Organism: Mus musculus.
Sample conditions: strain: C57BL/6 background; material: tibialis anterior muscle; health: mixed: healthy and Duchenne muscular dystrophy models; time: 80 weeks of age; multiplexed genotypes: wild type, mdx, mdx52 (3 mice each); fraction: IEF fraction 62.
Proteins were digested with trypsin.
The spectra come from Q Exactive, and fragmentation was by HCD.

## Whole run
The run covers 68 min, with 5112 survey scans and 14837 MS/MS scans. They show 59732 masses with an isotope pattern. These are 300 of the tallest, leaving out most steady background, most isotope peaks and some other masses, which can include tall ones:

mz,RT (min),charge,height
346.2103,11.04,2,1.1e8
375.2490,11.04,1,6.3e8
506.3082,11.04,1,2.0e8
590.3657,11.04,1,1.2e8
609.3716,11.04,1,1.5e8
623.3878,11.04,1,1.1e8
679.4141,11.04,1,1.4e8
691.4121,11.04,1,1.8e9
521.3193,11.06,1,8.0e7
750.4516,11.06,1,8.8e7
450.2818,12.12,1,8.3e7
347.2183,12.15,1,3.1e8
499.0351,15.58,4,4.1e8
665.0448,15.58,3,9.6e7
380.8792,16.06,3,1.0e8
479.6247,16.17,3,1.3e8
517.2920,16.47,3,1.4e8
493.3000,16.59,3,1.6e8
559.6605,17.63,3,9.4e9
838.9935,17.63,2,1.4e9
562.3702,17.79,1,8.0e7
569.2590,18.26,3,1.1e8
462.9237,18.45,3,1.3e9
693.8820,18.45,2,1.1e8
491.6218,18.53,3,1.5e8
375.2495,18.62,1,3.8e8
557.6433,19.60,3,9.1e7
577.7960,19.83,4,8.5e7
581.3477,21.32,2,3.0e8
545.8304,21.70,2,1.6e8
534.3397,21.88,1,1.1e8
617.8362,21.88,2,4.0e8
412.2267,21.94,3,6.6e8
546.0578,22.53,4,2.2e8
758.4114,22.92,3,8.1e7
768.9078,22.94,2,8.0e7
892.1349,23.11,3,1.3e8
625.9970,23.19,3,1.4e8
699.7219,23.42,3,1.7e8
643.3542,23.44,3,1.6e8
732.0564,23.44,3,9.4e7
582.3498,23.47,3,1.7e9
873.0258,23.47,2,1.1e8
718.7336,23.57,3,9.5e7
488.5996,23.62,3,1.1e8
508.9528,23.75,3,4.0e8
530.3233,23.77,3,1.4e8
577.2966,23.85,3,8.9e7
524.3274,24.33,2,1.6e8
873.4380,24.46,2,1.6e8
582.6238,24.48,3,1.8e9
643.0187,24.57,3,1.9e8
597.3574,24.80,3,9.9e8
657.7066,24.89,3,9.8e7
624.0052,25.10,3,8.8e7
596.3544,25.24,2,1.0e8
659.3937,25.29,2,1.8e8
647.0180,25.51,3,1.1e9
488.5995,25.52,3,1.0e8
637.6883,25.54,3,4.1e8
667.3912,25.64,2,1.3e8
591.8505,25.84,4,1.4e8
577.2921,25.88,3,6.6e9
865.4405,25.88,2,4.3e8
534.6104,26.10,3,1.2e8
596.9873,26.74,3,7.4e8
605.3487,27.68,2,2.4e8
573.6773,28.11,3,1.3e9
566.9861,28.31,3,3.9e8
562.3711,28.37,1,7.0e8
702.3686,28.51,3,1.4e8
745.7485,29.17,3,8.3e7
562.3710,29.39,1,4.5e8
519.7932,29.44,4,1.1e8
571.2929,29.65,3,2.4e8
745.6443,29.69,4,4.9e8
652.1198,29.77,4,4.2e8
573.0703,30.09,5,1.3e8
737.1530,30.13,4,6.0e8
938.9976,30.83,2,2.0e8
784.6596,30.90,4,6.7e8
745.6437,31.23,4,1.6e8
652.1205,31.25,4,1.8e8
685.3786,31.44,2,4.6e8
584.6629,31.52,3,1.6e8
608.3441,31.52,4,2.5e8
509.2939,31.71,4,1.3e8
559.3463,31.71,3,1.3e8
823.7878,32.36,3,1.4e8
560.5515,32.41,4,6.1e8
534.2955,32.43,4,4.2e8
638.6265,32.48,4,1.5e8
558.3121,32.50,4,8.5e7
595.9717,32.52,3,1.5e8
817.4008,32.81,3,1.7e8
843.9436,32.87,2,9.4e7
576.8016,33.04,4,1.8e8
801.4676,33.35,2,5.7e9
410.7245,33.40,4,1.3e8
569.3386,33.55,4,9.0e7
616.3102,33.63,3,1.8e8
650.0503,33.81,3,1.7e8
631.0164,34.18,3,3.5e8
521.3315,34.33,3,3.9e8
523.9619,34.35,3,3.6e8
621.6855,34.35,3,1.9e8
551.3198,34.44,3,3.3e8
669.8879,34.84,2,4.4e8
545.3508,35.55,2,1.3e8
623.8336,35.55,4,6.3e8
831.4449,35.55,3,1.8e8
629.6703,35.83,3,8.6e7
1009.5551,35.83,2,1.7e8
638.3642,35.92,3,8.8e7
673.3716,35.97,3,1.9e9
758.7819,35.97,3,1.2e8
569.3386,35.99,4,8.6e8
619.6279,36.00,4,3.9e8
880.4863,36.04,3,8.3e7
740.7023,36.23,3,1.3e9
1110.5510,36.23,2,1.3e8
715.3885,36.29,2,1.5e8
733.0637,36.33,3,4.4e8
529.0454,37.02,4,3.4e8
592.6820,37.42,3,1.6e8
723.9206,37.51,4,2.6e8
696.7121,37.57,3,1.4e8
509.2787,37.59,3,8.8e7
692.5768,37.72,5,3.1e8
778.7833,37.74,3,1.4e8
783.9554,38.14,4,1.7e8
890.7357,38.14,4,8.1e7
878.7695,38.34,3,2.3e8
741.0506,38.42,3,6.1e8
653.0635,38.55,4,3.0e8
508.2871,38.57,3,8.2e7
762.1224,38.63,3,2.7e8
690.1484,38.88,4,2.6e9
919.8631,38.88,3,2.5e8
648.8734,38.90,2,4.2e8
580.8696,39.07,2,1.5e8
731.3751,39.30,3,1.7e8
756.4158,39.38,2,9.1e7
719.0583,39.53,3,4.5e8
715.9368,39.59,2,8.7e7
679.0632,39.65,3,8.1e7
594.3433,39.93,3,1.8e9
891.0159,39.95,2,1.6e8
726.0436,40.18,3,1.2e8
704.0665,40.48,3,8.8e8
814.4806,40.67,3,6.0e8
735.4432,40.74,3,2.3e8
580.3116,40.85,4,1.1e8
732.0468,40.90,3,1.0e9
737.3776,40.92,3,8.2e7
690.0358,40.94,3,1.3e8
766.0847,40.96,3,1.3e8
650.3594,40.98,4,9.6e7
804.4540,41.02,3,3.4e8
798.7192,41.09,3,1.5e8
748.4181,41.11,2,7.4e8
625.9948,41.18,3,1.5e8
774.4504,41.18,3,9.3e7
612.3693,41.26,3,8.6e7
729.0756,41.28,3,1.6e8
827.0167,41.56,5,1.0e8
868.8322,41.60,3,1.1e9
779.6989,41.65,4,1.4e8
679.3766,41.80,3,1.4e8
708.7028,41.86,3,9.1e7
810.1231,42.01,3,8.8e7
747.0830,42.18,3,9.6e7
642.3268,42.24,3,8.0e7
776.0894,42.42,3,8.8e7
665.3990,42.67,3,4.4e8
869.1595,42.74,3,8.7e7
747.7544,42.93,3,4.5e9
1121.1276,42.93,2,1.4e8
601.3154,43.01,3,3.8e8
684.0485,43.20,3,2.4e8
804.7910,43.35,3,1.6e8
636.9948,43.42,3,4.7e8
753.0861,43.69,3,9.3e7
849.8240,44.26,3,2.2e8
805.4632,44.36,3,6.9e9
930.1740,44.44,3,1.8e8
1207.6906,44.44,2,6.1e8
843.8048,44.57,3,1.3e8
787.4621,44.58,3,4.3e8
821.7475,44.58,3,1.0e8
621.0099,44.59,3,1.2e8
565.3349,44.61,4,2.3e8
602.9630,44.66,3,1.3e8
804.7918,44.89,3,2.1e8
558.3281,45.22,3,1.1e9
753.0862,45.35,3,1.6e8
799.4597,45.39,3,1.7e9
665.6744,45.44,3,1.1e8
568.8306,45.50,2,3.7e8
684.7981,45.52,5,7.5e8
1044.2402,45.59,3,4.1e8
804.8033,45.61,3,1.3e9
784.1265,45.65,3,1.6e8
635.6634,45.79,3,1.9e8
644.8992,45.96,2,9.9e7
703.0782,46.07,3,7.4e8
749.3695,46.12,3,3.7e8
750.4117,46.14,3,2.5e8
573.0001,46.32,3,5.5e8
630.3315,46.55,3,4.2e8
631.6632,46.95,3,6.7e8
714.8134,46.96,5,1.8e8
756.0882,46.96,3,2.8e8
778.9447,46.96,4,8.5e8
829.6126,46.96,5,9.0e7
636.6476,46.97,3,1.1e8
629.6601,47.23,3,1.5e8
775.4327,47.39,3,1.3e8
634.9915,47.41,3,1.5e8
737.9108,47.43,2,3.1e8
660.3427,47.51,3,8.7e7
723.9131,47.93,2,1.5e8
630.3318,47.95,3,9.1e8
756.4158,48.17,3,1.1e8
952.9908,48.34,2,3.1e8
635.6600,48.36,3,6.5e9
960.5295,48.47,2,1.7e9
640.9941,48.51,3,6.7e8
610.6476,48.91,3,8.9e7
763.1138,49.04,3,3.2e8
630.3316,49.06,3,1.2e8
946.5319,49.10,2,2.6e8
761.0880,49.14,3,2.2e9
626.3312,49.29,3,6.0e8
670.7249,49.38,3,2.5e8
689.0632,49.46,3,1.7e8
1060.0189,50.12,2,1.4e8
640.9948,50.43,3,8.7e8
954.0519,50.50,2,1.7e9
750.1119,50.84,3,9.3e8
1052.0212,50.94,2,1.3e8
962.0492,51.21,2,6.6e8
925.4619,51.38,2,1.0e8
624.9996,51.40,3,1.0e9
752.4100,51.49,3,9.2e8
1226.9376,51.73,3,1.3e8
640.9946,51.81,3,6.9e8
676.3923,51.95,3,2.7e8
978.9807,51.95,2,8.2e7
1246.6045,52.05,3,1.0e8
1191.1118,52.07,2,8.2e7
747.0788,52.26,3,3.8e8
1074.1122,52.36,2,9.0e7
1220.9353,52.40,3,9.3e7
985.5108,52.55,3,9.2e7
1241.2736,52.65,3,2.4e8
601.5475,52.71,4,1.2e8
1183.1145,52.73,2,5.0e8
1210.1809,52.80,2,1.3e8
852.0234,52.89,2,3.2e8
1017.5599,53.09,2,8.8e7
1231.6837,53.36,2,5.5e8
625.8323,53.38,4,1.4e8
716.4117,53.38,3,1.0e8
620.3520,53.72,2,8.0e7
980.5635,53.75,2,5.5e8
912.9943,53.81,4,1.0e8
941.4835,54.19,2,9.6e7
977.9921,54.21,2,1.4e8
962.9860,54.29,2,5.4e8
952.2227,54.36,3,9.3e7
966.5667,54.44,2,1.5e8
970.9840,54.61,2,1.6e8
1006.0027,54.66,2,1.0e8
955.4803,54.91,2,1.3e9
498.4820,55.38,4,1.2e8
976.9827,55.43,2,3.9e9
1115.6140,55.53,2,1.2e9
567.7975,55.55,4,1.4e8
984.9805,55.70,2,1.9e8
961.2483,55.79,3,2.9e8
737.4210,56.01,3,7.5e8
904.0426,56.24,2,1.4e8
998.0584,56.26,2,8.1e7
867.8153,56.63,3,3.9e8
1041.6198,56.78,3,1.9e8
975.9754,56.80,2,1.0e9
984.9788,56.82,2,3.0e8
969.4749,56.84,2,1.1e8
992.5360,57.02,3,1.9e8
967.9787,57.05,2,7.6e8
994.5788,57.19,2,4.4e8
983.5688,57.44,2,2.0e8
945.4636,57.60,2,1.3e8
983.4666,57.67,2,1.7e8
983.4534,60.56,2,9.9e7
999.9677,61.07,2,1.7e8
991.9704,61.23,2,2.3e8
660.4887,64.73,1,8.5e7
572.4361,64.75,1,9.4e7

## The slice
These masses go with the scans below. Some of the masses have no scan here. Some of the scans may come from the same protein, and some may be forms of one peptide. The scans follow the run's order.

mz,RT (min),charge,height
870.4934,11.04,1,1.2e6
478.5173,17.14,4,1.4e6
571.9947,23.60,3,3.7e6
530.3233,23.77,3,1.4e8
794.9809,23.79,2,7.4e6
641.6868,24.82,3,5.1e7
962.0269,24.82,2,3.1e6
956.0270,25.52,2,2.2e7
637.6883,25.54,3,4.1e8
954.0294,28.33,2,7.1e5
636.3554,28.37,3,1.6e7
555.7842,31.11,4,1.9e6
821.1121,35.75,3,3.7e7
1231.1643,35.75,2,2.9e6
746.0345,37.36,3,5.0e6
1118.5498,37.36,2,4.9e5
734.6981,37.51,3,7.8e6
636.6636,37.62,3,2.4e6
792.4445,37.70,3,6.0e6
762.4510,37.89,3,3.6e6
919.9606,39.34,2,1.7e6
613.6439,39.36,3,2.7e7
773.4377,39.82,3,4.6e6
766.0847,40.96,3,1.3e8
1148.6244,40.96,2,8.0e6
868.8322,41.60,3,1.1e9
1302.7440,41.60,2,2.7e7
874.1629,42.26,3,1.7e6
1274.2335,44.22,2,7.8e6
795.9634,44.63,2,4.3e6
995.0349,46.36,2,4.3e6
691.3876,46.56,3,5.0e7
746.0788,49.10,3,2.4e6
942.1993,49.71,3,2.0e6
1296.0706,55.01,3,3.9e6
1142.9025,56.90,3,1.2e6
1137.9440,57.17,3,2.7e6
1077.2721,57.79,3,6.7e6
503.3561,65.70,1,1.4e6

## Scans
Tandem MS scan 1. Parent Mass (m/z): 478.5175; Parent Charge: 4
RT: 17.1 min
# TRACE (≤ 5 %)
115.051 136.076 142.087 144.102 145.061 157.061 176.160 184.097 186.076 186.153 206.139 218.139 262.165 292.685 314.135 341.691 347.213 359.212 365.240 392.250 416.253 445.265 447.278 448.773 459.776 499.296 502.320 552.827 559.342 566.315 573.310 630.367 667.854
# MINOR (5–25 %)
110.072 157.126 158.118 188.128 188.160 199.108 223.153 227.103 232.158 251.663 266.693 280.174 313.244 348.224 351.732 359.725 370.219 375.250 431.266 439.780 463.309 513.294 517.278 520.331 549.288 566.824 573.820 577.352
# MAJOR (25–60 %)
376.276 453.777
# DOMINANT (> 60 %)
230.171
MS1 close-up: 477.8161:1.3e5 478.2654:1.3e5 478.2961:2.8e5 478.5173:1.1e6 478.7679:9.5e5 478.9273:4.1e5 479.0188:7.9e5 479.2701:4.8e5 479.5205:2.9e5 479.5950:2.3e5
Matches:
1. (tmt)-W(kyn)EK(tmt)PESDGGSK(tmt) (80%)
Peak identities: y1 = 376.276, y2 = 463.309, y2²⁺ = 232.158, y3 = 520.331, y4 = 577.352, b2 = 549.288, b3²⁺ = 453.777, b5²⁺ = 566.824, b7²⁺ = 667.854, y2-H2O²⁺ = 223.153, y3-H2O = 502.320, y3-H2O²⁺ = 251.663, y4-H2O = 559.342, y4-H2O²⁺ = 280.174, b3-NH3²⁺ = 445.265, a1 = 392.250, int(PES) = 314.135, cleaved tag = 230.171

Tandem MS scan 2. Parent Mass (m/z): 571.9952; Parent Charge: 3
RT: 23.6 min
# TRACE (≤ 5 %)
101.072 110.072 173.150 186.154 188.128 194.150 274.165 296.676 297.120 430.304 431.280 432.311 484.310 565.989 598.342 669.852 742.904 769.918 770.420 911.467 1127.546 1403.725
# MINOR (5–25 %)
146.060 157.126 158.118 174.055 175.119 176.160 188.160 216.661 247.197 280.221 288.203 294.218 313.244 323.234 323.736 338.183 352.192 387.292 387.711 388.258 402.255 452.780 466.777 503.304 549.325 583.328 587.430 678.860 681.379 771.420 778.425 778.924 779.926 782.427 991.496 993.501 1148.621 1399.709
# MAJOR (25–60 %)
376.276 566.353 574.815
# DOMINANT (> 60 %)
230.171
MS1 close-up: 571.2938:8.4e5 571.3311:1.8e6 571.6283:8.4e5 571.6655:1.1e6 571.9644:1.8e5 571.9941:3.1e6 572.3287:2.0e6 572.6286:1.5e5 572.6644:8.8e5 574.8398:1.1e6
Matches:
1. (tmt)-K(tmt)SEETDW(kyn)K(tmt) (90%)
Peak identities: y1 = 376.276, y2 = 566.353, y3 = 681.379, y4 = 782.427, y5 = 911.467, y7 = 1127.546, b1 = 587.430, b1²⁺ = 294.218, b3²⁺ = 402.255, b4²⁺ = 466.777, b6 = 1148.621, b6²⁺ = 574.815, b7²⁺ = 669.852, y2-NH3 = 549.325, parent-H2O³⁺ = 565.989, cleaved tag = 230.171

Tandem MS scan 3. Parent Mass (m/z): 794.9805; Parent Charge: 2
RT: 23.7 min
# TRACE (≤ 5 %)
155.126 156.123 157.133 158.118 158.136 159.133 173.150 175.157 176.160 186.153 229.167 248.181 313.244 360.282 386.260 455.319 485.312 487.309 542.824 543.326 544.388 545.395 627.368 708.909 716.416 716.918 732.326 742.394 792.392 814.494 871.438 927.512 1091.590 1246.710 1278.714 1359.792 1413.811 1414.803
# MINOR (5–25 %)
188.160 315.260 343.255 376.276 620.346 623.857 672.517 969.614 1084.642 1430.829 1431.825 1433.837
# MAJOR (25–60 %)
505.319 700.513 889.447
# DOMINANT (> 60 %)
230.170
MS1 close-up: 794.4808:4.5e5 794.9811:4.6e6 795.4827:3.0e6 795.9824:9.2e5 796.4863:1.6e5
Matches:
1. (tmt)-IK(tmt)PGDDEK(tmt) (99%)
Peak identities: y1 = 376.276, y2 = 505.319, y3 = 620.346, y5 = 792.392, y6 = 889.447, y7 = 1246.710, y7²⁺ = 623.857, b1 = 343.255, b2 = 700.513, b5 = 969.614, b5²⁺ = 485.312, b6 = 1084.642, b6²⁺ = 542.824, y2-H2O = 487.309, y6-H2O = 871.438, a1 = 315.260, a2 = 672.517, int(K(tmt)P) = 455.319, int(K(tmt)PGD) = 627.368, cleaved tag = 230.170, b6²⁺ 13C = 543.326

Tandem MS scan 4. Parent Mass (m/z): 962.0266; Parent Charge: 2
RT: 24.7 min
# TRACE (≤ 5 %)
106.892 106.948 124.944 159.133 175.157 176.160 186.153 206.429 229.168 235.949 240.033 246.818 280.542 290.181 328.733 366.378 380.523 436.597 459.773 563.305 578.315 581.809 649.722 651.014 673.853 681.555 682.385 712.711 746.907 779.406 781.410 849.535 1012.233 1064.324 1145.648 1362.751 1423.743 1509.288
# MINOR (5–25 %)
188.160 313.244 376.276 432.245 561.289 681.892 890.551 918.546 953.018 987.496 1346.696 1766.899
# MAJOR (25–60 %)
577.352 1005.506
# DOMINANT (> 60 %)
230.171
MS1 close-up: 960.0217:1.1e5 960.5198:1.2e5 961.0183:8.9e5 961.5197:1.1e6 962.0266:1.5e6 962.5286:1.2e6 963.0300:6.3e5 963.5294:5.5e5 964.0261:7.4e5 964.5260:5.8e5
Matches:
1. (tmt)-W(ox)EK(tmt)PESDGGSK(tmt) (90%)
Peak identities: y1 = 376.276, y4 = 577.352, y6 = 779.406, y8 = 1005.506, y9 = 1362.751, y9²⁺ = 681.892, b1 = 432.245, b2 = 561.289, b3 = 918.546, b7 = 1346.696, b7²⁺ = 673.853, y8-H2O = 987.496, a3 = 890.551, parent-H2O²⁺ = 953.018, cleaved tag = 230.171

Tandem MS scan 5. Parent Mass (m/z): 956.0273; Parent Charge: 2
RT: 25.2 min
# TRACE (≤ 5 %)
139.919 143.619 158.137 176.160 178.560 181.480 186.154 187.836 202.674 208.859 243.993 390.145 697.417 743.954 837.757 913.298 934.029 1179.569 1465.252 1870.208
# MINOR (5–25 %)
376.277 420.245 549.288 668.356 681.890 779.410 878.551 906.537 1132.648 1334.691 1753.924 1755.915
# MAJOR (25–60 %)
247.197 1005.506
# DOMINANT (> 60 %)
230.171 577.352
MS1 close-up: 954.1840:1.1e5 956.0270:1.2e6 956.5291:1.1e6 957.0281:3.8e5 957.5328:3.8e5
Compared with scan 4, the neutral mass is about 12.00 Da lighter. Recurring here: that scan's y1, y4, y6, y8 and y9²⁺. Shifted by that mass: scan 4's b1 to 420.245, b2 to 549.288, b7 to 1334.691.
Matches:
1. (tmt)-W(kyn)EK(tmt)PESDGGSK(tmt) (90%)
Peak identities: y1 = 376.277, y4 = 577.352, y6 = 779.410, y8 = 1005.506, y9²⁺ = 681.890, b1 = 420.245, b2 = 549.288, b5 = 1132.648, b7 = 1334.691, a3 = 878.551, cleaved tag = 230.171

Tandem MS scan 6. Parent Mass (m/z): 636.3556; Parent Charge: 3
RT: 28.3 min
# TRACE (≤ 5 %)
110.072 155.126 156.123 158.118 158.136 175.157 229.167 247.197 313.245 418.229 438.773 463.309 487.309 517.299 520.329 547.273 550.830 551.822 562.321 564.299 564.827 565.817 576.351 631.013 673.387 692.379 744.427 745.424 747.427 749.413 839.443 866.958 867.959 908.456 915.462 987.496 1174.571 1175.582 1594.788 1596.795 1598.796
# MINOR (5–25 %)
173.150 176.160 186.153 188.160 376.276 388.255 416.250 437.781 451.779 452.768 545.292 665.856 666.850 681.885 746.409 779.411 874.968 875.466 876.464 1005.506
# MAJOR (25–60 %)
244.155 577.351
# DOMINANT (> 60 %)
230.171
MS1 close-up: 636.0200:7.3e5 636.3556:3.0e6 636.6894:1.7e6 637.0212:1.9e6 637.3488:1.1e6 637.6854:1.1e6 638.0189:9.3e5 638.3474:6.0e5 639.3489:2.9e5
Compared with scan 5, the neutral mass is about 4.00 Da lighter. Recurring here: that scan's y1, y4, y6, y8 and y9²⁺. Shifted by that mass: scan 5's b1 to 416.250, b2 to 545.292.
Matches:
1. (tmt)-WEK(tmt)PESDGGSK(tmt) (99%)
Peak identities: y1 = 376.276, y2 = 463.309, y3 = 520.329, y4 = 577.351, y5 = 692.379, y6 = 779.411, y7 = 908.456, y8 = 1005.506, y9²⁺ = 681.885, y10²⁺ = 746.409, b1 = 416.250, b2 = 545.292, b3²⁺ = 451.779, b5²⁺ = 564.827, b7²⁺ = 665.856, y8-H2O = 987.496, a1 = 388.255, a2 = 517.299, cleaved tag = 230.171

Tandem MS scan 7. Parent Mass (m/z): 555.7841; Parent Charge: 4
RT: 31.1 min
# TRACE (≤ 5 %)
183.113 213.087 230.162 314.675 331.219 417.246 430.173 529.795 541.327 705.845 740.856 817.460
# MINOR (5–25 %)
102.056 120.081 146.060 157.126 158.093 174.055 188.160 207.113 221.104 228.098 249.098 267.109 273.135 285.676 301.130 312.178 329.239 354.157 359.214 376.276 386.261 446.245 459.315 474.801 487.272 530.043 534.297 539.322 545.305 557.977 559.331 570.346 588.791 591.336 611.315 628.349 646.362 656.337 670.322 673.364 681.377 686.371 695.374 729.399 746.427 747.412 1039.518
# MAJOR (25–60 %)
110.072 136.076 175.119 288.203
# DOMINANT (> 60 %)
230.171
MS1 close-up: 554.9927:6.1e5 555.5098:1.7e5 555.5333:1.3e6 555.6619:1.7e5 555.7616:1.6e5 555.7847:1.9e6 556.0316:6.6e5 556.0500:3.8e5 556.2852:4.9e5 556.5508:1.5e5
Matches:
1. (tmt)-ESLSTYEHYASAEM(ox)K(tmt) (90%)
Peak identities: y1 = 376.276, b1 = 359.214, b2 = 446.245, b3 = 559.331, b4 = 646.362, b5 = 747.412, b7 = 1039.518, b8²⁺ = 588.791, b9²⁺ = 670.322, b10²⁺ = 705.845, y2-CH4SO = 459.315, y5-CH4SO = 746.427, y6-CH4SO = 817.460, b4-H2O = 628.349, b5-H2O = 729.399, a1 = 331.219, int(YEH) = 430.173, imm. E = 102.056, imm. H = 110.072, imm. Y = 136.076, cleaved tag = 230.171

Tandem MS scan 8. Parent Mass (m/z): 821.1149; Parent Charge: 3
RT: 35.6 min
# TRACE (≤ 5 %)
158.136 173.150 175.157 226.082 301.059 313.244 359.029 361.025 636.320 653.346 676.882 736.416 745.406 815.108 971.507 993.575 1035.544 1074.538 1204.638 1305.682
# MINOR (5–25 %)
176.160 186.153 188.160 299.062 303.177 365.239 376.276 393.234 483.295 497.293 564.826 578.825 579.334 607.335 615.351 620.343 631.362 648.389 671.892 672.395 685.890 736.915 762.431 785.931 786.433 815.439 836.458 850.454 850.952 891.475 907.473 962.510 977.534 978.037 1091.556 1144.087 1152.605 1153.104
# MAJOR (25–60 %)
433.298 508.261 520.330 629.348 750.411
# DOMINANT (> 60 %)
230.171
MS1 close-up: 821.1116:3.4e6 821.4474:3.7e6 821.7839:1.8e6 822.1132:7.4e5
Matches:
1. (tmt)-YDAGK(tmt)YTIEAENQSGK(tmt) (99%)
Peak identities: y1 = 376.276, y2 = 433.298, y3 = 520.330, y4 = 648.389, y5 = 762.431, y6 = 891.475, y7 = 962.510, y8 = 1091.556, y9 = 1204.638, y10 = 1305.682, y10²⁺ = 653.346, y14²⁺ = 977.534, b1 = 393.234, b2 = 508.261, b4 = 636.320, b5 = 993.575, b5²⁺ = 497.293, b6²⁺ = 578.825, b7²⁺ = 629.348, b8²⁺ = 685.890, b9²⁺ = 750.411, b10²⁺ = 785.931, b11²⁺ = 850.454, b12²⁺ = 907.473, b13²⁺ = 971.507, y4-NH3 = 631.362, y5-NH3 = 745.406, y8-NH3 = 1074.538, b7-H2O²⁺ = 620.343, b8-H2O²⁺ = 676.882, a1 = 365.239, parent-H2O³⁺ = 815.108, parent-NH3³⁺ = 815.439, cleaved tag = 230.171, b10²⁺ 13C = 786.433, b11²⁺ 13C = 850.952, y14²⁺ 13C = 978.037

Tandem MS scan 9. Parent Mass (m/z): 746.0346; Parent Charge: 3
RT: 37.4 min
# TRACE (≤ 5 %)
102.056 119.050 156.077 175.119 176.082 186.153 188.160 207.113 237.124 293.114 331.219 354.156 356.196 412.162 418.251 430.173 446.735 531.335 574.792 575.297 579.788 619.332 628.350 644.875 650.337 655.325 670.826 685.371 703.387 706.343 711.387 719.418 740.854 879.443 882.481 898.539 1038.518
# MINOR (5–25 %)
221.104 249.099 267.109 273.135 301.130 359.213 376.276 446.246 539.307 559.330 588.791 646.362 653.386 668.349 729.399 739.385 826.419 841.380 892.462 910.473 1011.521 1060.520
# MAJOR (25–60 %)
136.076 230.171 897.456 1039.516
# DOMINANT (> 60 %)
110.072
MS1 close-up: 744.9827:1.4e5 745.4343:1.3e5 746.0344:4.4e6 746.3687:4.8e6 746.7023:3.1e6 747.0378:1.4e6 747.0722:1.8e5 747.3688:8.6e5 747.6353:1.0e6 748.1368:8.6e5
Relative to scan 7, the neutral mass is about 15.97 Da heavier. Shared peaks include scan 7's b1, b2, b3, b4, b7, b8²⁺ and y1.
Matches:
1. (tmt)-ESLSTYEHYASAEM(diox)K(tmt) (90%)
Peak identities: y1 = 376.276, y2 = 539.307, y3 = 668.349, y4 = 739.385, y5 = 826.419, y6 = 897.456, y7 = 1060.520, b1 = 359.213, b2 = 446.246, b3 = 559.330, b4 = 646.362, b6 = 910.473, b7 = 1039.516, b8²⁺ = 588.791, y3-H2O = 650.337, y6-H2O = 879.443, b4-H2O = 628.350, b5-H2O = 729.399, b6-H2O = 892.462, b8-H2O²⁺ = 579.788, a1 = 331.219, a2 = 418.251, a3 = 531.335, a6 = 882.481, a7 = 1011.521, int(EH-H2O) = 249.099, int(EH) = 267.109, int(HY-CO) = 273.135, int(YE) = 293.114, int(HY) = 301.130, int(YEH-H2O) = 412.162, int(YEH) = 430.173, imm. E = 102.056, imm. H = 110.072, imm. Y = 136.076, cleaved tag = 230.171

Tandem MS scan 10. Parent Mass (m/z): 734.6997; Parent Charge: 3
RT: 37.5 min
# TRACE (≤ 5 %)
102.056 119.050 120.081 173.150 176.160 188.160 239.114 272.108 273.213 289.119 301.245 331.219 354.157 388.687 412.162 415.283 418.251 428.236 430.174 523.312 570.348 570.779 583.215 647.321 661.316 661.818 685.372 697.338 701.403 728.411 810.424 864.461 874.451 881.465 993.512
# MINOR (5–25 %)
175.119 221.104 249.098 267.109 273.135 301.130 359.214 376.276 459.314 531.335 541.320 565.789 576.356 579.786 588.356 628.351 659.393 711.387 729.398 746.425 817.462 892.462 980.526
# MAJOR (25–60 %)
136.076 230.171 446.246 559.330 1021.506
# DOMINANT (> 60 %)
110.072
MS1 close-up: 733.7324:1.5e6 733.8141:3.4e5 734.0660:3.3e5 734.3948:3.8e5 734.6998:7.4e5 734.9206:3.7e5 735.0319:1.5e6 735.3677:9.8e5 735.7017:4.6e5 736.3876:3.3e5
Against scan 7, this peptide measures about 18.03 Da lighter. Shared peaks include scan 7's b1, b2, b3 and y1. Moved by the same mass, divided by the ion's charge: scan 7's b5 to 729.398, b7 to 1021.506, b8²⁺ to 579.786, b9²⁺ to 661.316.
Matches:
1. (tmt)-ESLS(-h2o)TYEHYASAEM(ox)K(tmt) (80%)
2. (tmt)-ESLST(-h2o)YEHYASAEM(ox)K(tmt) (10%)
The site of the modification is ambiguous.
Peak identities (top candidate): y1 = 376.276, y2 = 523.312, y5 = 810.424, y6 = 881.465, b1 = 359.214, b2 = 446.246, b3 = 559.330, b4 = 628.351, b5 = 729.398, b6 = 892.462, b7 = 1021.506, b8²⁺ = 579.786, b9²⁺ = 661.316, y2-CH4SO = 459.314, y3-CH4SO = 588.356, y4-CH4SO = 659.393, y5-CH4SO = 746.425, y6-CH4SO = 817.462, y7-CH4SO = 980.526, b2-H2O = 428.236, b3-H2O = 541.320, b5-H2O = 711.387, b6-H2O = 874.451, b8-H2O²⁺ = 570.779, a1 = 331.219, a2 = 418.251, a3 = 531.335, a5 = 701.403, a7 = 993.512, int(EH-CO) = 239.114, int(EH-H2O) = 249.098, int(EH) = 267.109, int(HY-CO) = 273.135, int(HY) = 301.130, int(YEH-H2O) = 412.162, int(YEH) = 430.174, imm. E = 102.056, imm. H = 110.072, imm. Y = 136.076, cleaved tag = 230.171, b9²⁺ 13C = 661.818

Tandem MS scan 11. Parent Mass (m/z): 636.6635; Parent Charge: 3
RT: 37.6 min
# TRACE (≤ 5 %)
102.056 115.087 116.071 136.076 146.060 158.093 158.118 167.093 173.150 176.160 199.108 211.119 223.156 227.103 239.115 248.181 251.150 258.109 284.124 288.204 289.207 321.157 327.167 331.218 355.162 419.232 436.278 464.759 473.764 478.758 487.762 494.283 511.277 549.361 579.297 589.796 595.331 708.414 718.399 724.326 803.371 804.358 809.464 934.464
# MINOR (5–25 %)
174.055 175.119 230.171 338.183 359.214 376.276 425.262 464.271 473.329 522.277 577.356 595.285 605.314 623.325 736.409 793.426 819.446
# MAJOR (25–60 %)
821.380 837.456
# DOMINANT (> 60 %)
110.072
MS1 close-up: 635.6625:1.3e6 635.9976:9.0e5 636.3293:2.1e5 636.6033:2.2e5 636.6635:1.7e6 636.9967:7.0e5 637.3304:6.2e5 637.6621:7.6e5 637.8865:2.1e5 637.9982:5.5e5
Matches:
1. (tmt)-EYTLTHLPQ(deam)GAEYR (99%)
Peak identities: y1 = 175.119, y2 = 338.183, y5 = 595.285, y6 = 724.326, y7 = 821.380, y8 = 934.464, b1 = 359.214, b2 = 522.277, b3 = 623.325, b4 = 736.409, b5 = 837.456, b6²⁺ = 487.762, y1-NH3 = 158.093, y2-NH3 = 321.157, y7-H2O = 803.371, y7-NH3 = 804.358, b3-H2O = 605.314, b4-H2O = 718.399, b5-H2O = 819.446, b6-H2O²⁺ = 478.758, a1 = 331.218, a2 = 494.283, a3 = 595.331, a4 = 708.414, a5 = 809.464, int(PQ(deam)-CO) = 199.108, int(TH-CO) = 211.119, int(HL-CO) = 223.156, int(PQ(deam)) = 227.103, int(TH) = 239.115, int(HL) = 251.150, int(Q(deam)GA) = 258.109, int(PQ(deam)G) = 284.124, int(PQ(deam)GA) = 355.162, imm. E = 102.056, imm. H = 110.072, imm. Y = 136.076, cleaved tag = 230.171

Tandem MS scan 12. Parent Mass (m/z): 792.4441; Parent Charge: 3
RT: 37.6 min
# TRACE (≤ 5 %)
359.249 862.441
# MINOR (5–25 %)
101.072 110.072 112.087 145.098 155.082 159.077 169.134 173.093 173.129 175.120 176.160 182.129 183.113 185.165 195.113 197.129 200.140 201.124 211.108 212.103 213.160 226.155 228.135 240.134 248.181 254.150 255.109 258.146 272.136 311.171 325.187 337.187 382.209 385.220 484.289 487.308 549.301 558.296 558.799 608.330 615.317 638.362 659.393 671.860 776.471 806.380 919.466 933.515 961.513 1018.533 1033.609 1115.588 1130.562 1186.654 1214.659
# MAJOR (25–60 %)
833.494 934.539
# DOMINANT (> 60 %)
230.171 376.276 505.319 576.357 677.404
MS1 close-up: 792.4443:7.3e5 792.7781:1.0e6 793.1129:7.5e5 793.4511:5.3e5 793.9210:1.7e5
Matches:
1. VLDRPGPPEGPVQVTGVTAEK(tmt) (99%)
Peak identities: y1 = 376.276, y2 = 505.319, y3 = 576.357, y4 = 677.404, y5 = 776.471, y6 = 833.494, y7 = 934.539, y8 = 1033.609, b2 = 213.160, b4 = 484.289, b6 = 638.362, b9 = 961.513, b10 = 1018.533, b11 = 1115.588, b11²⁺ = 558.296, b12 = 1214.659, b13²⁺ = 671.860, y1-NH3 = 359.249, y2-H2O = 487.308, y4-H2O = 659.393, b6-NH3²⁺ = 311.171, a2 = 185.165, a9 = 933.515, a12 = 1186.654, int(TA-CO) = 145.098, int(PG) = 155.082, int(TG) = 159.077, int(PV-CO) = 169.134, int(TA) = 173.093, int(VT-CO) = 173.129, int(VT-H2O) = 183.113, int(PP) = 195.113, int(PV) = 197.129, int(VQ-CO) = 200.140, int(VT) = 201.124, int(VQ) = 228.135, int(VTG-H2O) = 240.134, int(GPV) = 254.150, int(VTG) = 258.146, int(DR) = 272.136, int(PVQ) = 325.187, int(GPVQ) = 382.209, int(LDR) = 385.220, imm. Q = 101.072, imm. R-NH3 = 112.087, cleaved tag = 230.171, b11²⁺ 13C = 558.799

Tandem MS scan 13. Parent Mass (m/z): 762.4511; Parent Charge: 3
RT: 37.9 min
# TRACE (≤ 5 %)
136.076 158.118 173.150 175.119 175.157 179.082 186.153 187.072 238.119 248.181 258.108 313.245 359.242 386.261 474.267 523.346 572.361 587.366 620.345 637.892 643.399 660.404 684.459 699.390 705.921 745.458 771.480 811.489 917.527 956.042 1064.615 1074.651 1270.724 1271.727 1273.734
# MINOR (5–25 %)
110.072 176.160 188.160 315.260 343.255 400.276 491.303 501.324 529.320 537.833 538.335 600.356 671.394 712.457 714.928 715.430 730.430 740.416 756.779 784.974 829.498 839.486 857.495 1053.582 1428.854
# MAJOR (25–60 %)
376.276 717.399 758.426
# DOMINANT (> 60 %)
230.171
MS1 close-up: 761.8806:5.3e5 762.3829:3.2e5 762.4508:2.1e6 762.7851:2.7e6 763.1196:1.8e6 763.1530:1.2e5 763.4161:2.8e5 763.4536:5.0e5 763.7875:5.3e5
Matches:
1. (tmt)-LGEAASVPGTVK(tmt)PEDK(tmt) (99%)
Peak identities: y1 = 376.276, y2 = 491.303, y3 = 620.345, y4 = 717.399, y5 = 1074.651, y5²⁺ = 537.833, y6²⁺ = 587.366, y7²⁺ = 637.892, y9 = 1428.854, y9²⁺ = 714.928, b1 = 343.255, b2 = 400.276, b3 = 529.320, b4 = 600.356, b5 = 671.394, b6 = 758.426, b7 = 857.495, b12²⁺ = 784.974, y4-H2O = 699.390, y9-H2O²⁺ = 705.921, b6-H2O = 740.416, b7-H2O = 839.486, a1 = 315.260, a3 = 501.324, a4 = 572.361, a5 = 643.399, a6 = 730.430, a7 = 829.498, parent-NH3³⁺ = 756.779, int(GE) = 187.072, int(GEA) = 258.108, int(PGTVK(tmt)) = 712.457, cleaved tag = 230.171, y5²⁺ 13C = 538.335, y9²⁺ 13C = 715.430

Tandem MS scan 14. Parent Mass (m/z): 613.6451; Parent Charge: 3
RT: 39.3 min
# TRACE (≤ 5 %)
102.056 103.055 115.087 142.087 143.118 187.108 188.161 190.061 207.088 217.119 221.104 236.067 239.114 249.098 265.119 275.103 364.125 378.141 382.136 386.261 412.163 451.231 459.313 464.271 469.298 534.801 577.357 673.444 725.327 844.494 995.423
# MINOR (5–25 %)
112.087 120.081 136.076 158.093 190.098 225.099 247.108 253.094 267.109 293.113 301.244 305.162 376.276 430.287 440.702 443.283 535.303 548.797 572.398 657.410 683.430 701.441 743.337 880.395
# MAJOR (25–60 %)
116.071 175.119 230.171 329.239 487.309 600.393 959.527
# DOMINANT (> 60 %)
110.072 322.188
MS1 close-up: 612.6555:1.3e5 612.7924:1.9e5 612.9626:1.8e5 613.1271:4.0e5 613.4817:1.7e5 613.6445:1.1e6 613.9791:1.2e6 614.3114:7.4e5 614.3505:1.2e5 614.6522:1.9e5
Matches:
1. (tmt)-VTGLTE(me)DHEYEFR (90%)
Peak identities: y1 = 175.119, y2 = 322.188, y3 = 451.231, y5 = 743.337, y6 = 880.395, y6²⁺ = 440.702, y7 = 995.423, b1 = 329.239, b2 = 430.287, b3 = 487.309, b4 = 600.393, b5 = 701.441, b6 = 844.494, b7 = 959.527, b8²⁺ = 548.797, y1-NH3 = 158.093, y2-NH3 = 305.162, y5-H2O = 725.327, b3-H2O = 469.298, b5-H2O = 683.430, a1 = 301.244, a3 = 459.313, a4 = 572.398, a5 = 673.444, int(DH-CO) = 225.099, int(HE-CO) = 239.114, int(HE-H2O) = 249.098, int(DH) = 253.094, int(EY-CO) = 265.119, int(HE) = 267.109, int(EY-H2O) = 275.103, int(EY) = 293.113, int(DHE-H2O) = 364.125, int(DHE) = 382.136, imm. E = 102.056, imm. H = 110.072, imm. R-NH3 = 112.087, imm. F = 120.081, imm. Y = 136.076, cleaved tag = 230.171

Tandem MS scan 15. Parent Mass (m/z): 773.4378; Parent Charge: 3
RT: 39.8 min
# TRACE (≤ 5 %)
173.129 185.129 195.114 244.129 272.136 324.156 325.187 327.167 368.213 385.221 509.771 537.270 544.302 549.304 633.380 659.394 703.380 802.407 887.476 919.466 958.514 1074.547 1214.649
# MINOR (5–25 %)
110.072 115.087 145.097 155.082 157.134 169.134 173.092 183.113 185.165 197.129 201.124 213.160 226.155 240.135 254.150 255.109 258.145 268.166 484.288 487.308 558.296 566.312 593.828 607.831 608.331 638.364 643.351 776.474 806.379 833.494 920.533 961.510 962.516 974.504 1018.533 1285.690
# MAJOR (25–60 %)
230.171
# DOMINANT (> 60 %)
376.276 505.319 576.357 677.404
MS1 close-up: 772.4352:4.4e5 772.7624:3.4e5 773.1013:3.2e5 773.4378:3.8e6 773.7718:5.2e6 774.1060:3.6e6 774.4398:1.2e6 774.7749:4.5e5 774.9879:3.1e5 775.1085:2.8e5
Matches:
1. VLDRPGPPEGPVAISGVTAEK(tmt) (99%)
Peak identities: y1 = 376.276, y2 = 505.319, y3 = 576.357, y4 = 677.404, y5 = 776.474, y6 = 833.494, y7 = 920.533, b2 = 213.160, b4 = 484.288, b6 = 638.364, b7²⁺ = 368.213, b9 = 961.510, b10 = 1018.533, b10²⁺ = 509.771, b11²⁺ = 558.296, b12 = 1214.649, b12²⁺ = 607.831, b13 = 1285.690, b13²⁺ = 643.351, y2-H2O = 487.308, y4-H2O = 659.394, a2 = 185.165, int(TA-CO) = 145.097, int(PG) = 155.082, int(AI-CO) = 157.134, int(PV-CO) = 169.134, int(TA) = 173.092, int(IS-CO) = 173.129, int(IS-H2O) = 183.113, int(AI) = 185.129, int(PP) = 195.114, int(PV) = 197.129, int(IS) = 201.124, int(ISG-H2O) = 240.135, int(SGV) = 244.129, int(GPV) = 254.150, int(ISG) = 258.145, int(PVA) = 268.166, int(DR) = 272.136, int(PPE) = 324.156, int(GPVA) = 325.187, int(LDR) = 385.221, cleaved tag = 230.171, b12²⁺ 13C = 608.331, b9 13C = 962.516

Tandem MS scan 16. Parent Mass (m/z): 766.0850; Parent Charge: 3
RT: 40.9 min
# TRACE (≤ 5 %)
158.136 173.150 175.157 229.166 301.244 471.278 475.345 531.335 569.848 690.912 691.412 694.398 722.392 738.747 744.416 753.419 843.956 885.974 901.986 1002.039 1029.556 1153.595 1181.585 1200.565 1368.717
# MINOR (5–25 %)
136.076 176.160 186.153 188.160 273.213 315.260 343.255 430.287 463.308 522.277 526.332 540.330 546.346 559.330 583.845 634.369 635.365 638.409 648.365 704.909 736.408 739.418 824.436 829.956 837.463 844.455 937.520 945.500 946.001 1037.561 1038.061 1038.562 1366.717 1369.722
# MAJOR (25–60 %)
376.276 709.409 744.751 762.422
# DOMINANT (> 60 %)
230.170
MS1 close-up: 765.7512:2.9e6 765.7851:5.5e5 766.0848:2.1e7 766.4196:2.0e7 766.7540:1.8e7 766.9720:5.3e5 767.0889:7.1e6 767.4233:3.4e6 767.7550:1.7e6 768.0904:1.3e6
Matches:
1. (tmt)-LSEYK(tmt)SELDYM(ox)SK(tmt) (99%)
Peak identities: y1 = 376.276, y2 = 463.308, b1 = 343.255, b2 = 430.287, b3 = 559.330, b4 = 722.392, b5²⁺ = 540.330, b6²⁺ = 583.845, b7²⁺ = 648.365, b8²⁺ = 704.909, b9²⁺ = 762.422, b10²⁺ = 843.956, y3-CH4SO = 546.346, y4-CH4SO = 709.409, y5-CH4SO = 824.436, y6-CH4SO = 937.520, y8-CH4SO = 1153.595, y8-NH3 = 1200.565, b9-H2O²⁺ = 753.419, a1 = 315.260, a3 = 531.335, a4 = 694.398, parent-CH4SO³⁺ = 744.751, imm. Y = 136.076, cleaved tag = 230.170, b10²⁺ 13C = 844.455

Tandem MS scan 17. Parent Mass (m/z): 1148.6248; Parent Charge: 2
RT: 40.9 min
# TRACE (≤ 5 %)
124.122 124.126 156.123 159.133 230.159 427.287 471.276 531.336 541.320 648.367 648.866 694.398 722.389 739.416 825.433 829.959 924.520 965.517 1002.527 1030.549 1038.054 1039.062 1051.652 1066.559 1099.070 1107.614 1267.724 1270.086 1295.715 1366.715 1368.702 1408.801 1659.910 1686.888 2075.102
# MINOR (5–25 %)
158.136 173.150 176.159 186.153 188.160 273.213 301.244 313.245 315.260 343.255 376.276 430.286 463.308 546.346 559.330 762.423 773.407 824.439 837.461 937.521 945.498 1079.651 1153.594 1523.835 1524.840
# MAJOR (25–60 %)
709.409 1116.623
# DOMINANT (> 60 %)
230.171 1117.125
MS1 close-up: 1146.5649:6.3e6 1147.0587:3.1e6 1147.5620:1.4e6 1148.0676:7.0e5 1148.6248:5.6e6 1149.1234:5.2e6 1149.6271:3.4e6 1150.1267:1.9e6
Same neutral mass as scan 16, at another charge and at about the same time. The peaks in common include scan 16's b1, b2, b3, b4, b7²⁺, b9²⁺, y1 and y2.
Matches:
1. (tmt)-LSEYK(tmt)SELDYM(ox)SK(tmt) (99%)
Peak identities: y1 = 376.276, y2 = 463.308, y4 = 773.407, b1 = 343.255, b2 = 430.286, b3 = 559.330, b4 = 722.389, b5 = 1079.651, b7 = 1295.715, b7²⁺ = 648.367, b8 = 1408.801, b9 = 1523.835, b9²⁺ = 762.423, b10 = 1686.888, y3-CH4SO = 546.346, y4-CH4SO = 709.409, y5-CH4SO = 824.439, y6-CH4SO = 937.521, y7-CH4SO = 1066.559, y8-CH4SO = 1153.594, b3-H2O = 541.320, a1 = 315.260, a3 = 531.336, a4 = 694.398, a5 = 1051.652, a7 = 1267.724, parent-CH4SO²⁺ = 1116.623, cleaved tag = 230.171, b7²⁺ 13C = 648.866, parent-CH4SO²⁺ 13C = 1117.125, b9 13C = 1524.840

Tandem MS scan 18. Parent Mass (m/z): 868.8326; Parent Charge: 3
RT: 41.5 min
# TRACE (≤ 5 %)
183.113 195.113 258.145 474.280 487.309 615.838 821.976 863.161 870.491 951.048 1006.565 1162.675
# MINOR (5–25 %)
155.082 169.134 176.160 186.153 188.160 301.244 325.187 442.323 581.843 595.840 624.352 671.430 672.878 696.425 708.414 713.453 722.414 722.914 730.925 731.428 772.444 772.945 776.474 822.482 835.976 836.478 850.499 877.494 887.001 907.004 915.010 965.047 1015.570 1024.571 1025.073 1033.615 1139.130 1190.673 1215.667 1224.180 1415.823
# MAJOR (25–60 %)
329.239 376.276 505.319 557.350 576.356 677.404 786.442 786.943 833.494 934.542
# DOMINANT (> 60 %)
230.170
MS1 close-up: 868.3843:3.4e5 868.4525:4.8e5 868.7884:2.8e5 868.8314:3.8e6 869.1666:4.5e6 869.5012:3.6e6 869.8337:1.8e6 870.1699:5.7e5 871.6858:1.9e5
Against scan 12, the neutral mass is about 229.17 Da heavier. Recurring here: that scan's y1, y2, y3, y4, y5, y6, y7 and y8. Moved by the same mass, divided by the ion's charge: scan 12's b2 to 442.323, b4 to 713.453, b9 to 1190.673, b11²⁺ to 672.878, b13²⁺ to 786.442.
Matches:
1. (tmt)-VLDRPGPPEGPVQVTGVTAEK(tmt) (99%)
Peak identities: y1 = 376.276, y2 = 505.319, y3 = 576.356, y4 = 677.404, y5 = 776.474, y6 = 833.494, y7 = 934.542, y8 = 1033.615, y18²⁺ = 1024.571, b1 = 329.239, b2 = 442.323, b3 = 557.350, b4 = 713.453, b9 = 1190.673, b9²⁺ = 595.840, b10²⁺ = 624.352, b11²⁺ = 672.878, b12²⁺ = 722.414, b13²⁺ = 786.442, b14²⁺ = 835.976, b16²⁺ = 915.010, y2-H2O = 487.309, y18-H2O²⁺ = 1015.570, b4-NH3 = 696.425, b6-NH3 = 850.499, b7-NH3²⁺ = 474.280, b10-NH3²⁺ = 615.838, b15-H2O²⁺ = 877.494, a1 = 301.244, a9 = 1162.675, parent-NH3³⁺ = 863.161, int(PG) = 155.082, int(PP) = 195.113, int(VTG) = 258.145, int(PVQ) = 325.187, cleaved tag = 230.170, b12²⁺ 13C = 722.914, b13²⁺ 13C = 786.943, b14²⁺ 13C = 836.478, y18²⁺ 13C = 1025.073

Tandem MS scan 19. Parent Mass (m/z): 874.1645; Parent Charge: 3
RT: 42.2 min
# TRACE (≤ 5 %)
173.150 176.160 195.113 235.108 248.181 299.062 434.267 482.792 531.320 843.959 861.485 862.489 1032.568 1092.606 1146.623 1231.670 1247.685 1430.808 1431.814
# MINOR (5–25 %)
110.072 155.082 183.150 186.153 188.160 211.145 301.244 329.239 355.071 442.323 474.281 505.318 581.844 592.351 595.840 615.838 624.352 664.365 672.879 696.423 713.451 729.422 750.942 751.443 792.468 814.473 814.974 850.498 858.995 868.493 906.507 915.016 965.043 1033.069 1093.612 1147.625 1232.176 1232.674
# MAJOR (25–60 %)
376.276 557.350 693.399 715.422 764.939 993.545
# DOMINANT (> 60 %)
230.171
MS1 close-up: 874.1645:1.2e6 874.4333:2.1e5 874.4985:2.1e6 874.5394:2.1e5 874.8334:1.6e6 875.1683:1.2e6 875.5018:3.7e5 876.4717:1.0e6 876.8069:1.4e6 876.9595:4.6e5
Matches: unassigned

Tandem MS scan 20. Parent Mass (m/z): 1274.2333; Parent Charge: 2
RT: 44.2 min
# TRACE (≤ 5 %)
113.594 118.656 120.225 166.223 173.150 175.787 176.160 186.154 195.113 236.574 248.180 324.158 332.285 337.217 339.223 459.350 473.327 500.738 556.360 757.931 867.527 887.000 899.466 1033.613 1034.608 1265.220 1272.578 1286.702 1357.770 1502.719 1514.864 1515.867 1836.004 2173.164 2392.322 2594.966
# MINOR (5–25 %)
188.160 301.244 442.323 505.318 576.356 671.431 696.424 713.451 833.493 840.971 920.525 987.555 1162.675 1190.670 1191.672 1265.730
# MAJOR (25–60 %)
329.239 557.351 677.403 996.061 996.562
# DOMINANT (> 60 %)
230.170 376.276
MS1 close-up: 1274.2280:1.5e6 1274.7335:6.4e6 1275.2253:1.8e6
Compared with scan 15, this peptide measures about 229.16 Da heavier. The peaks in common include that scan's y1, y2, y3, y4, y6 and y7. Shifted by that mass: scan 15's b2 to 442.323, b4 to 713.451, b6 to 867.527, b9 to 1190.670, b13 to 1514.864.
Matches:
1. (tmt)-VLDRPGPPEGPVAISGVTAEK(tmt) (99%)
Peak identities: y1 = 376.276, y2 = 505.318, y3 = 576.356, y4 = 677.403, y6 = 833.493, y7 = 920.525, y8 = 1033.613, y15²⁺ = 840.971, y18²⁺ = 996.061, b1 = 329.239, b2 = 442.323, b3 = 557.351, b4 = 713.451, b6 = 867.527, b9 = 1190.670, b13 = 1514.864, b13²⁺ = 757.931, y18-NH3²⁺ = 987.555, b4-NH3 = 696.424, a1 = 301.244, a9 = 1162.675, parent-H2O²⁺ = 1265.220, parent-NH3²⁺ = 1265.730, int(PP) = 195.113, int(PPE) = 324.158, cleaved tag = 230.170, y18²⁺ 13C = 996.562, b9 13C = 1191.672, b13 13C = 1515.867

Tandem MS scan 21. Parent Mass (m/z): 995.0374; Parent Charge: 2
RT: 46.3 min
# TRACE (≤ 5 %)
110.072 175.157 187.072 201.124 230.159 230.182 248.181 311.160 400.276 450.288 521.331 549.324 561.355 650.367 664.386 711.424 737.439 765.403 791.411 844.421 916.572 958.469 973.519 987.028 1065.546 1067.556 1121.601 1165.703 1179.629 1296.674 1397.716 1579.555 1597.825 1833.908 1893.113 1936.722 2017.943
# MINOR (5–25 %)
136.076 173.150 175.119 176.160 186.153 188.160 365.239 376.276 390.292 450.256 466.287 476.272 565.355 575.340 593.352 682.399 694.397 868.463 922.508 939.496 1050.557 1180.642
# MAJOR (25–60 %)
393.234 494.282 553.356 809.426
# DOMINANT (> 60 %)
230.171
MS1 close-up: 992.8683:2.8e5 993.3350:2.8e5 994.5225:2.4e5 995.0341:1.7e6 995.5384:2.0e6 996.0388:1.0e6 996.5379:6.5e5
Matches:
1. (tmt)-YTVTDLQAGEE(me)YK(tmt) (40%)
Peak identities: y1 = 376.276, y3 = 682.399, y5 = 868.463, y6 = 939.496, y7 = 1067.556, y8 = 1180.642, b1 = 393.234, b2 = 494.282, b3 = 593.352, b4 = 694.397, b5 = 809.426, b6 = 922.508, b8 = 1121.601, y2-H2O = 521.331, y3-H2O = 664.386, b2-H2O = 476.272, b3-H2O = 575.340, b5-H2O = 791.411, a1 = 365.239, a2 = 466.287, a3 = 565.355, int(GE) = 187.072, int(TV) = 201.124, imm. Y = 136.076, cleaved tag = 230.171

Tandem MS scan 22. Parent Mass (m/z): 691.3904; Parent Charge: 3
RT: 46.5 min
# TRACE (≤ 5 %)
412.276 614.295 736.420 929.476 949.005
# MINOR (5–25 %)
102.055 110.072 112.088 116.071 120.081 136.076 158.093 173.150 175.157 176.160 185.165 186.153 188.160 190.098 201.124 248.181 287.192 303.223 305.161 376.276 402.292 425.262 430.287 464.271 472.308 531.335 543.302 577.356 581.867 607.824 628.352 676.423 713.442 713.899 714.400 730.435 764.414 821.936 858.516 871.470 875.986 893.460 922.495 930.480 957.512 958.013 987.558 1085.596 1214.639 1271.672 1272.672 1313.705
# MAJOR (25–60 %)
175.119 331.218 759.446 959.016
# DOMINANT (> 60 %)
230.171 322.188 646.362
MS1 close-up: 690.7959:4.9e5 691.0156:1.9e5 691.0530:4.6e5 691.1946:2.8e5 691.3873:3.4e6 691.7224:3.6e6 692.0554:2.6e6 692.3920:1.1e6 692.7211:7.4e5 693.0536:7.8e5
Matches:
1. (tmt)-TVTDLVEGGK(tmt)YEFR (99%)
Peak identities: y1 = 175.119, y2 = 322.188, y4 = 614.295, y7 = 1085.596, y7²⁺ = 543.302, y8 = 1214.639, y8²⁺ = 607.824, y9 = 1313.705, y10²⁺ = 713.899, y12²⁺ = 821.936, y13²⁺ = 871.470, b1 = 331.218, b2 = 430.287, b3 = 531.335, b4 = 646.362, b5 = 759.446, b6 = 858.516, b7 = 987.558, b12²⁺ = 875.986, y1-NH3 = 158.093, y2-NH3 = 305.161, b2-H2O = 412.276, b4-H2O = 628.352, a1 = 303.223, a2 = 402.292, int(VT) = 201.124, int(GGK(tmt)) = 472.308, imm. E = 102.055, imm. R-NH3 = 112.088, imm. F = 120.081, imm. Y = 136.076, cleaved tag = 230.171, y10²⁺ 13C = 714.400

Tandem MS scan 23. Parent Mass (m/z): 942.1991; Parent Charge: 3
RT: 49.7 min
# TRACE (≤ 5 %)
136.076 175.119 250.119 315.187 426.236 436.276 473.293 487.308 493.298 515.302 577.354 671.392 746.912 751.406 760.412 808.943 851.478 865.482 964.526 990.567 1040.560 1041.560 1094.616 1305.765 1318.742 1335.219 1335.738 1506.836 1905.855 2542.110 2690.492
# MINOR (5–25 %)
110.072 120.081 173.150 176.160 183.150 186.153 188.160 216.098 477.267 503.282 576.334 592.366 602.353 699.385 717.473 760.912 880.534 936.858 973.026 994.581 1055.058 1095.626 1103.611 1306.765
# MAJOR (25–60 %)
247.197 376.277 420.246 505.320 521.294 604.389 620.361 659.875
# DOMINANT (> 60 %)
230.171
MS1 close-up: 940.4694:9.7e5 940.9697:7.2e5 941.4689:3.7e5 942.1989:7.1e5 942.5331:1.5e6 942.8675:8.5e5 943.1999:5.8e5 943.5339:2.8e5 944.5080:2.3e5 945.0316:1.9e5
Matches:
1. (tmt)-W(kyn)TVPEK(tmt)DGGSPITNYIVEK(tmt) (90%)
Peak identities: y1 = 376.277, y2 = 505.320, y3 = 604.389, y4 = 717.473, y5 = 880.534, y6 = 994.581, y7 = 1095.626, y9 = 1305.765, y12 = 1506.836, b1 = 420.246, b2 = 521.294, b3 = 620.361, b7 = 1318.742, b7²⁺ = 659.875, b10²⁺ = 760.412, b11²⁺ = 808.943, b12²⁺ = 865.482, b14²⁺ = 973.026, y2-H2O = 487.308, b2-H2O = 503.282, b10-H2O²⁺ = 751.406, a2 = 493.298, a3 = 592.366, int(TN) = 216.098, int(PITN) = 426.236, int(K(tmt)D) = 473.293, int(PEK(tmt)D) = 699.385, imm. Y = 136.076, cleaved tag = 230.171

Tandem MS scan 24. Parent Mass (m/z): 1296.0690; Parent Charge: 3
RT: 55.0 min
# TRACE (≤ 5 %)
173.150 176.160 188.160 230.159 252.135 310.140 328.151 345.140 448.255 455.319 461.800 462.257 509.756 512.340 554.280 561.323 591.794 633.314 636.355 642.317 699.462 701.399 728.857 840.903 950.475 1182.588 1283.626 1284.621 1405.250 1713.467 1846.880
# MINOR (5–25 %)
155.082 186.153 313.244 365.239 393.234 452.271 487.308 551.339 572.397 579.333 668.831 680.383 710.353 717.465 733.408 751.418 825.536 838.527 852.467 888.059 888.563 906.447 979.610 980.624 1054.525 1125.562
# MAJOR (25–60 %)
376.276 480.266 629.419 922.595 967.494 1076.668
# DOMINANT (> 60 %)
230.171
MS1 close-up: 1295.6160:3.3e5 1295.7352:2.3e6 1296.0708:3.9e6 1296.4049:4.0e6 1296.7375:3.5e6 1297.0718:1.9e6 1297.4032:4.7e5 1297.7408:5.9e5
Matches:
1. (tmt)-YSVTATN(deam)SAGTATENLSVIVLEK(tmt)PGPPVGPVK(tmt) selected as M+1 (90%)
Peak identities: y1 = 376.276, y3 = 572.397, y4 = 629.419, y6 = 825.536, y7 = 922.595, y7²⁺ = 461.800, y8 = 979.610, y9 = 1076.668, y10²⁺ = 717.465, y12²⁺ = 838.527, y13²⁺ = 888.059, b1 = 393.234, b2 = 480.266, b3 = 579.333, b4 = 680.383, b5 = 751.418, b6 = 852.467, b7 = 967.494, b8 = 1054.525, b9 = 1125.562, b10 = 1182.588, b11 = 1283.626, b2-H2O = 462.257, b3-H2O = 561.323, b5-H2O = 733.408, b7-NH3 = 950.475, a1 = 365.239, a2 = 452.271, a3 = 551.339, int(PG) = 155.082, int(PGP) = 252.135, int(TEN) = 345.140, int(PGPPV) = 448.255, int(K(tmt)P) = 455.319, int(EK(tmt)) = 487.308, int(K(tmt)PG) = 512.340, int(VLEK(tmt)) = 699.462, cleaved tag = 230.171, y13²⁺ 13C = 888.563, b11 13C = 1284.621

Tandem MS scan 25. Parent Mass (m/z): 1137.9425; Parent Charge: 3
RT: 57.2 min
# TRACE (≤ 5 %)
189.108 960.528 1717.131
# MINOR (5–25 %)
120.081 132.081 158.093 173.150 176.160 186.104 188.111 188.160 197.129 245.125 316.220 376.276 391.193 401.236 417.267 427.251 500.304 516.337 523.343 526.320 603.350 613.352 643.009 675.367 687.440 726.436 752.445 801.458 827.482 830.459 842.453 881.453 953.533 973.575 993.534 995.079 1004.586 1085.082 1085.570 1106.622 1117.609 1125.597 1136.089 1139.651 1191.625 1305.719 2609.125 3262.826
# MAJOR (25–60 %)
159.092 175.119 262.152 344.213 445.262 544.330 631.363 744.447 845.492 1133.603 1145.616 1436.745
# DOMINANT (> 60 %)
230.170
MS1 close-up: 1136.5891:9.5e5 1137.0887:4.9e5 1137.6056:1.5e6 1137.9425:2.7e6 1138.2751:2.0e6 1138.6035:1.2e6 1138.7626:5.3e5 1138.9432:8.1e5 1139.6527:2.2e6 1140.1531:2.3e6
Matches:
1. (tmt)-NTVSLTWNPPK(tmt)YDGGSEIINYVLESR selected as M+1 (99%)
Peak identities: y1 = 175.119, y2 = 262.152, y3 = 391.193, y5 = 603.350, y8 = 993.534, y9 = 1106.622, y13 = 1436.745, y17²⁺ = 1085.082, y18²⁺ = 1133.603, b1 = 344.213, b2 = 445.262, b3 = 544.330, b4 = 631.363, b5 = 744.447, b6 = 845.492, b8 = 1145.616, y1-NH3 = 158.093, y2-NH3 = 245.125, b2-H2O = 427.251, b3-H2O = 526.320, b4-H2O = 613.352, b5-H2O = 726.436, b6-H2O = 827.482, a1 = 316.220, a2 = 417.267, a3 = 516.337, int(PPK(tmt)YD) = 830.459, imm. W = 159.092, cleaved tag = 230.170

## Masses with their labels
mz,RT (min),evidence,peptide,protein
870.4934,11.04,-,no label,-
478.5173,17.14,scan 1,(tmt)-W(kyn)EK(tmt)PESDGGSK(tmt) (uncertain),"Ttn, if the peptide is right"
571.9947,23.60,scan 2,(tmt)-K(tmt)SEETDW(kyn)K(tmt),Ttn
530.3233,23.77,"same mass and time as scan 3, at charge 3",(tmt)-IK(tmt)PGDDEK(tmt),Ttn
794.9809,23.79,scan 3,(tmt)-IK(tmt)PGDDEK(tmt),Ttn
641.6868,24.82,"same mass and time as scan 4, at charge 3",(tmt)-W(ox)EK(tmt)PESDGGSK(tmt),Ttn
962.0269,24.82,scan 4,(tmt)-W(ox)EK(tmt)PESDGGSK(tmt),Ttn
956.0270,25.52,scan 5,(tmt)-W(kyn)EK(tmt)PESDGGSK(tmt),Ttn
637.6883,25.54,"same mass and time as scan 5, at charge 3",(tmt)-W(kyn)EK(tmt)PESDGGSK(tmt),Ttn
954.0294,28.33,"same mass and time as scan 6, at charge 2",(tmt)-WEK(tmt)PESDGGSK(tmt),Ttn
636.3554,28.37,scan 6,(tmt)-WEK(tmt)PESDGGSK(tmt),Ttn
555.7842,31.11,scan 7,(tmt)-ESLSTYEHYASAEM(ox)K(tmt),Ttn
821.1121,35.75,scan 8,(tmt)-YDAGK(tmt)YTIEAENQSGK(tmt),Ttn
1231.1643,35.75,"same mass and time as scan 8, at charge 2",(tmt)-YDAGK(tmt)YTIEAENQSGK(tmt),Ttn
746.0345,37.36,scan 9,(tmt)-ESLSTYEHYASAEM(diox)K(tmt),Ttn
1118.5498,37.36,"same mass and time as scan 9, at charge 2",(tmt)-ESLSTYEHYASAEM(diox)K(tmt),Ttn
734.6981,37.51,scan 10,(tmt)-ESLS(-h2o)TYEHYASAEM(ox)K(tmt) (site uncertain),Ttn
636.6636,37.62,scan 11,(tmt)-EYTLTHLPQ(deam)GAEYR,Ttn
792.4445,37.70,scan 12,VLDRPGPPEGPVQVTGVTAEK(tmt),Ttn
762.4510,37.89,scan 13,(tmt)-LGEAASVPGTVK(tmt)PEDK(tmt),Ttn
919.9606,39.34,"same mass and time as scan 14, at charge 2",(tmt)-VTGLTE(me)DHEYEFR,Ttn
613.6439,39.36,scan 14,(tmt)-VTGLTE(me)DHEYEFR,Ttn
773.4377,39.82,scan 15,VLDRPGPPEGPVAISGVTAEK(tmt),Ttn
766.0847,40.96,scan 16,(tmt)-LSEYK(tmt)SELDYM(ox)SK(tmt),Ttn
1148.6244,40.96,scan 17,(tmt)-LSEYK(tmt)SELDYM(ox)SK(tmt),Ttn
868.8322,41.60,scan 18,(tmt)-VLDRPGPPEGPVQVTGVTAEK(tmt),Ttn
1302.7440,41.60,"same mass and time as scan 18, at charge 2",(tmt)-VLDRPGPPEGPVQVTGVTAEK(tmt),Ttn
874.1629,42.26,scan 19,no label,-
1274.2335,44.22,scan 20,(tmt)-VLDRPGPPEGPVAISGVTAEK(tmt),Ttn
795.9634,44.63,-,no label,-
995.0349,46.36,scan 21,(tmt)-YTVTDLQAGEE(me)YK(tmt) (only a guess),"Ttn, if the peptide is right"
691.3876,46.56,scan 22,(tmt)-TVTDLVEGGK(tmt)YEFR,Ttn
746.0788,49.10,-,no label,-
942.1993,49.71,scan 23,(tmt)-W(kyn)TVPEK(tmt)DGGSPITNYIVEK(tmt),Ttn
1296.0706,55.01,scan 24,(tmt)-YSVTATN(deam)SAGTATENLSVIVLEK(tmt)PGPPVGPVK(tmt) selected as M+1,Ttn
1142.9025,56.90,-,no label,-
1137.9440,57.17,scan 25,(tmt)-NTVSLTWNPPK(tmt)YDGGSEIINYVLESR selected as M+1,Ttn
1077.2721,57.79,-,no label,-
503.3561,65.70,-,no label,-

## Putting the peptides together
- Scans 2, 3, 4, 5, 6, 7, 8, 9, 10, 11, 12, 13, 14, 15, 16, 17, 18, 20, 22, 23, 24 and 25: 15 peptides of Titin (Ttn, A2ASS6). These scans cover residues 15893-15911, 18520-18545, 22123-22136, 24422-24442, 25504-25524, 25669-25681, 25792-25807, 26171-26202, 27105-27115, 27913-27920, 31299-31314, 31880-31893, 33518-33525, 34004-34016 and 34312-34326 of its 35213 residues. Scans 1 and 21 may belong here too.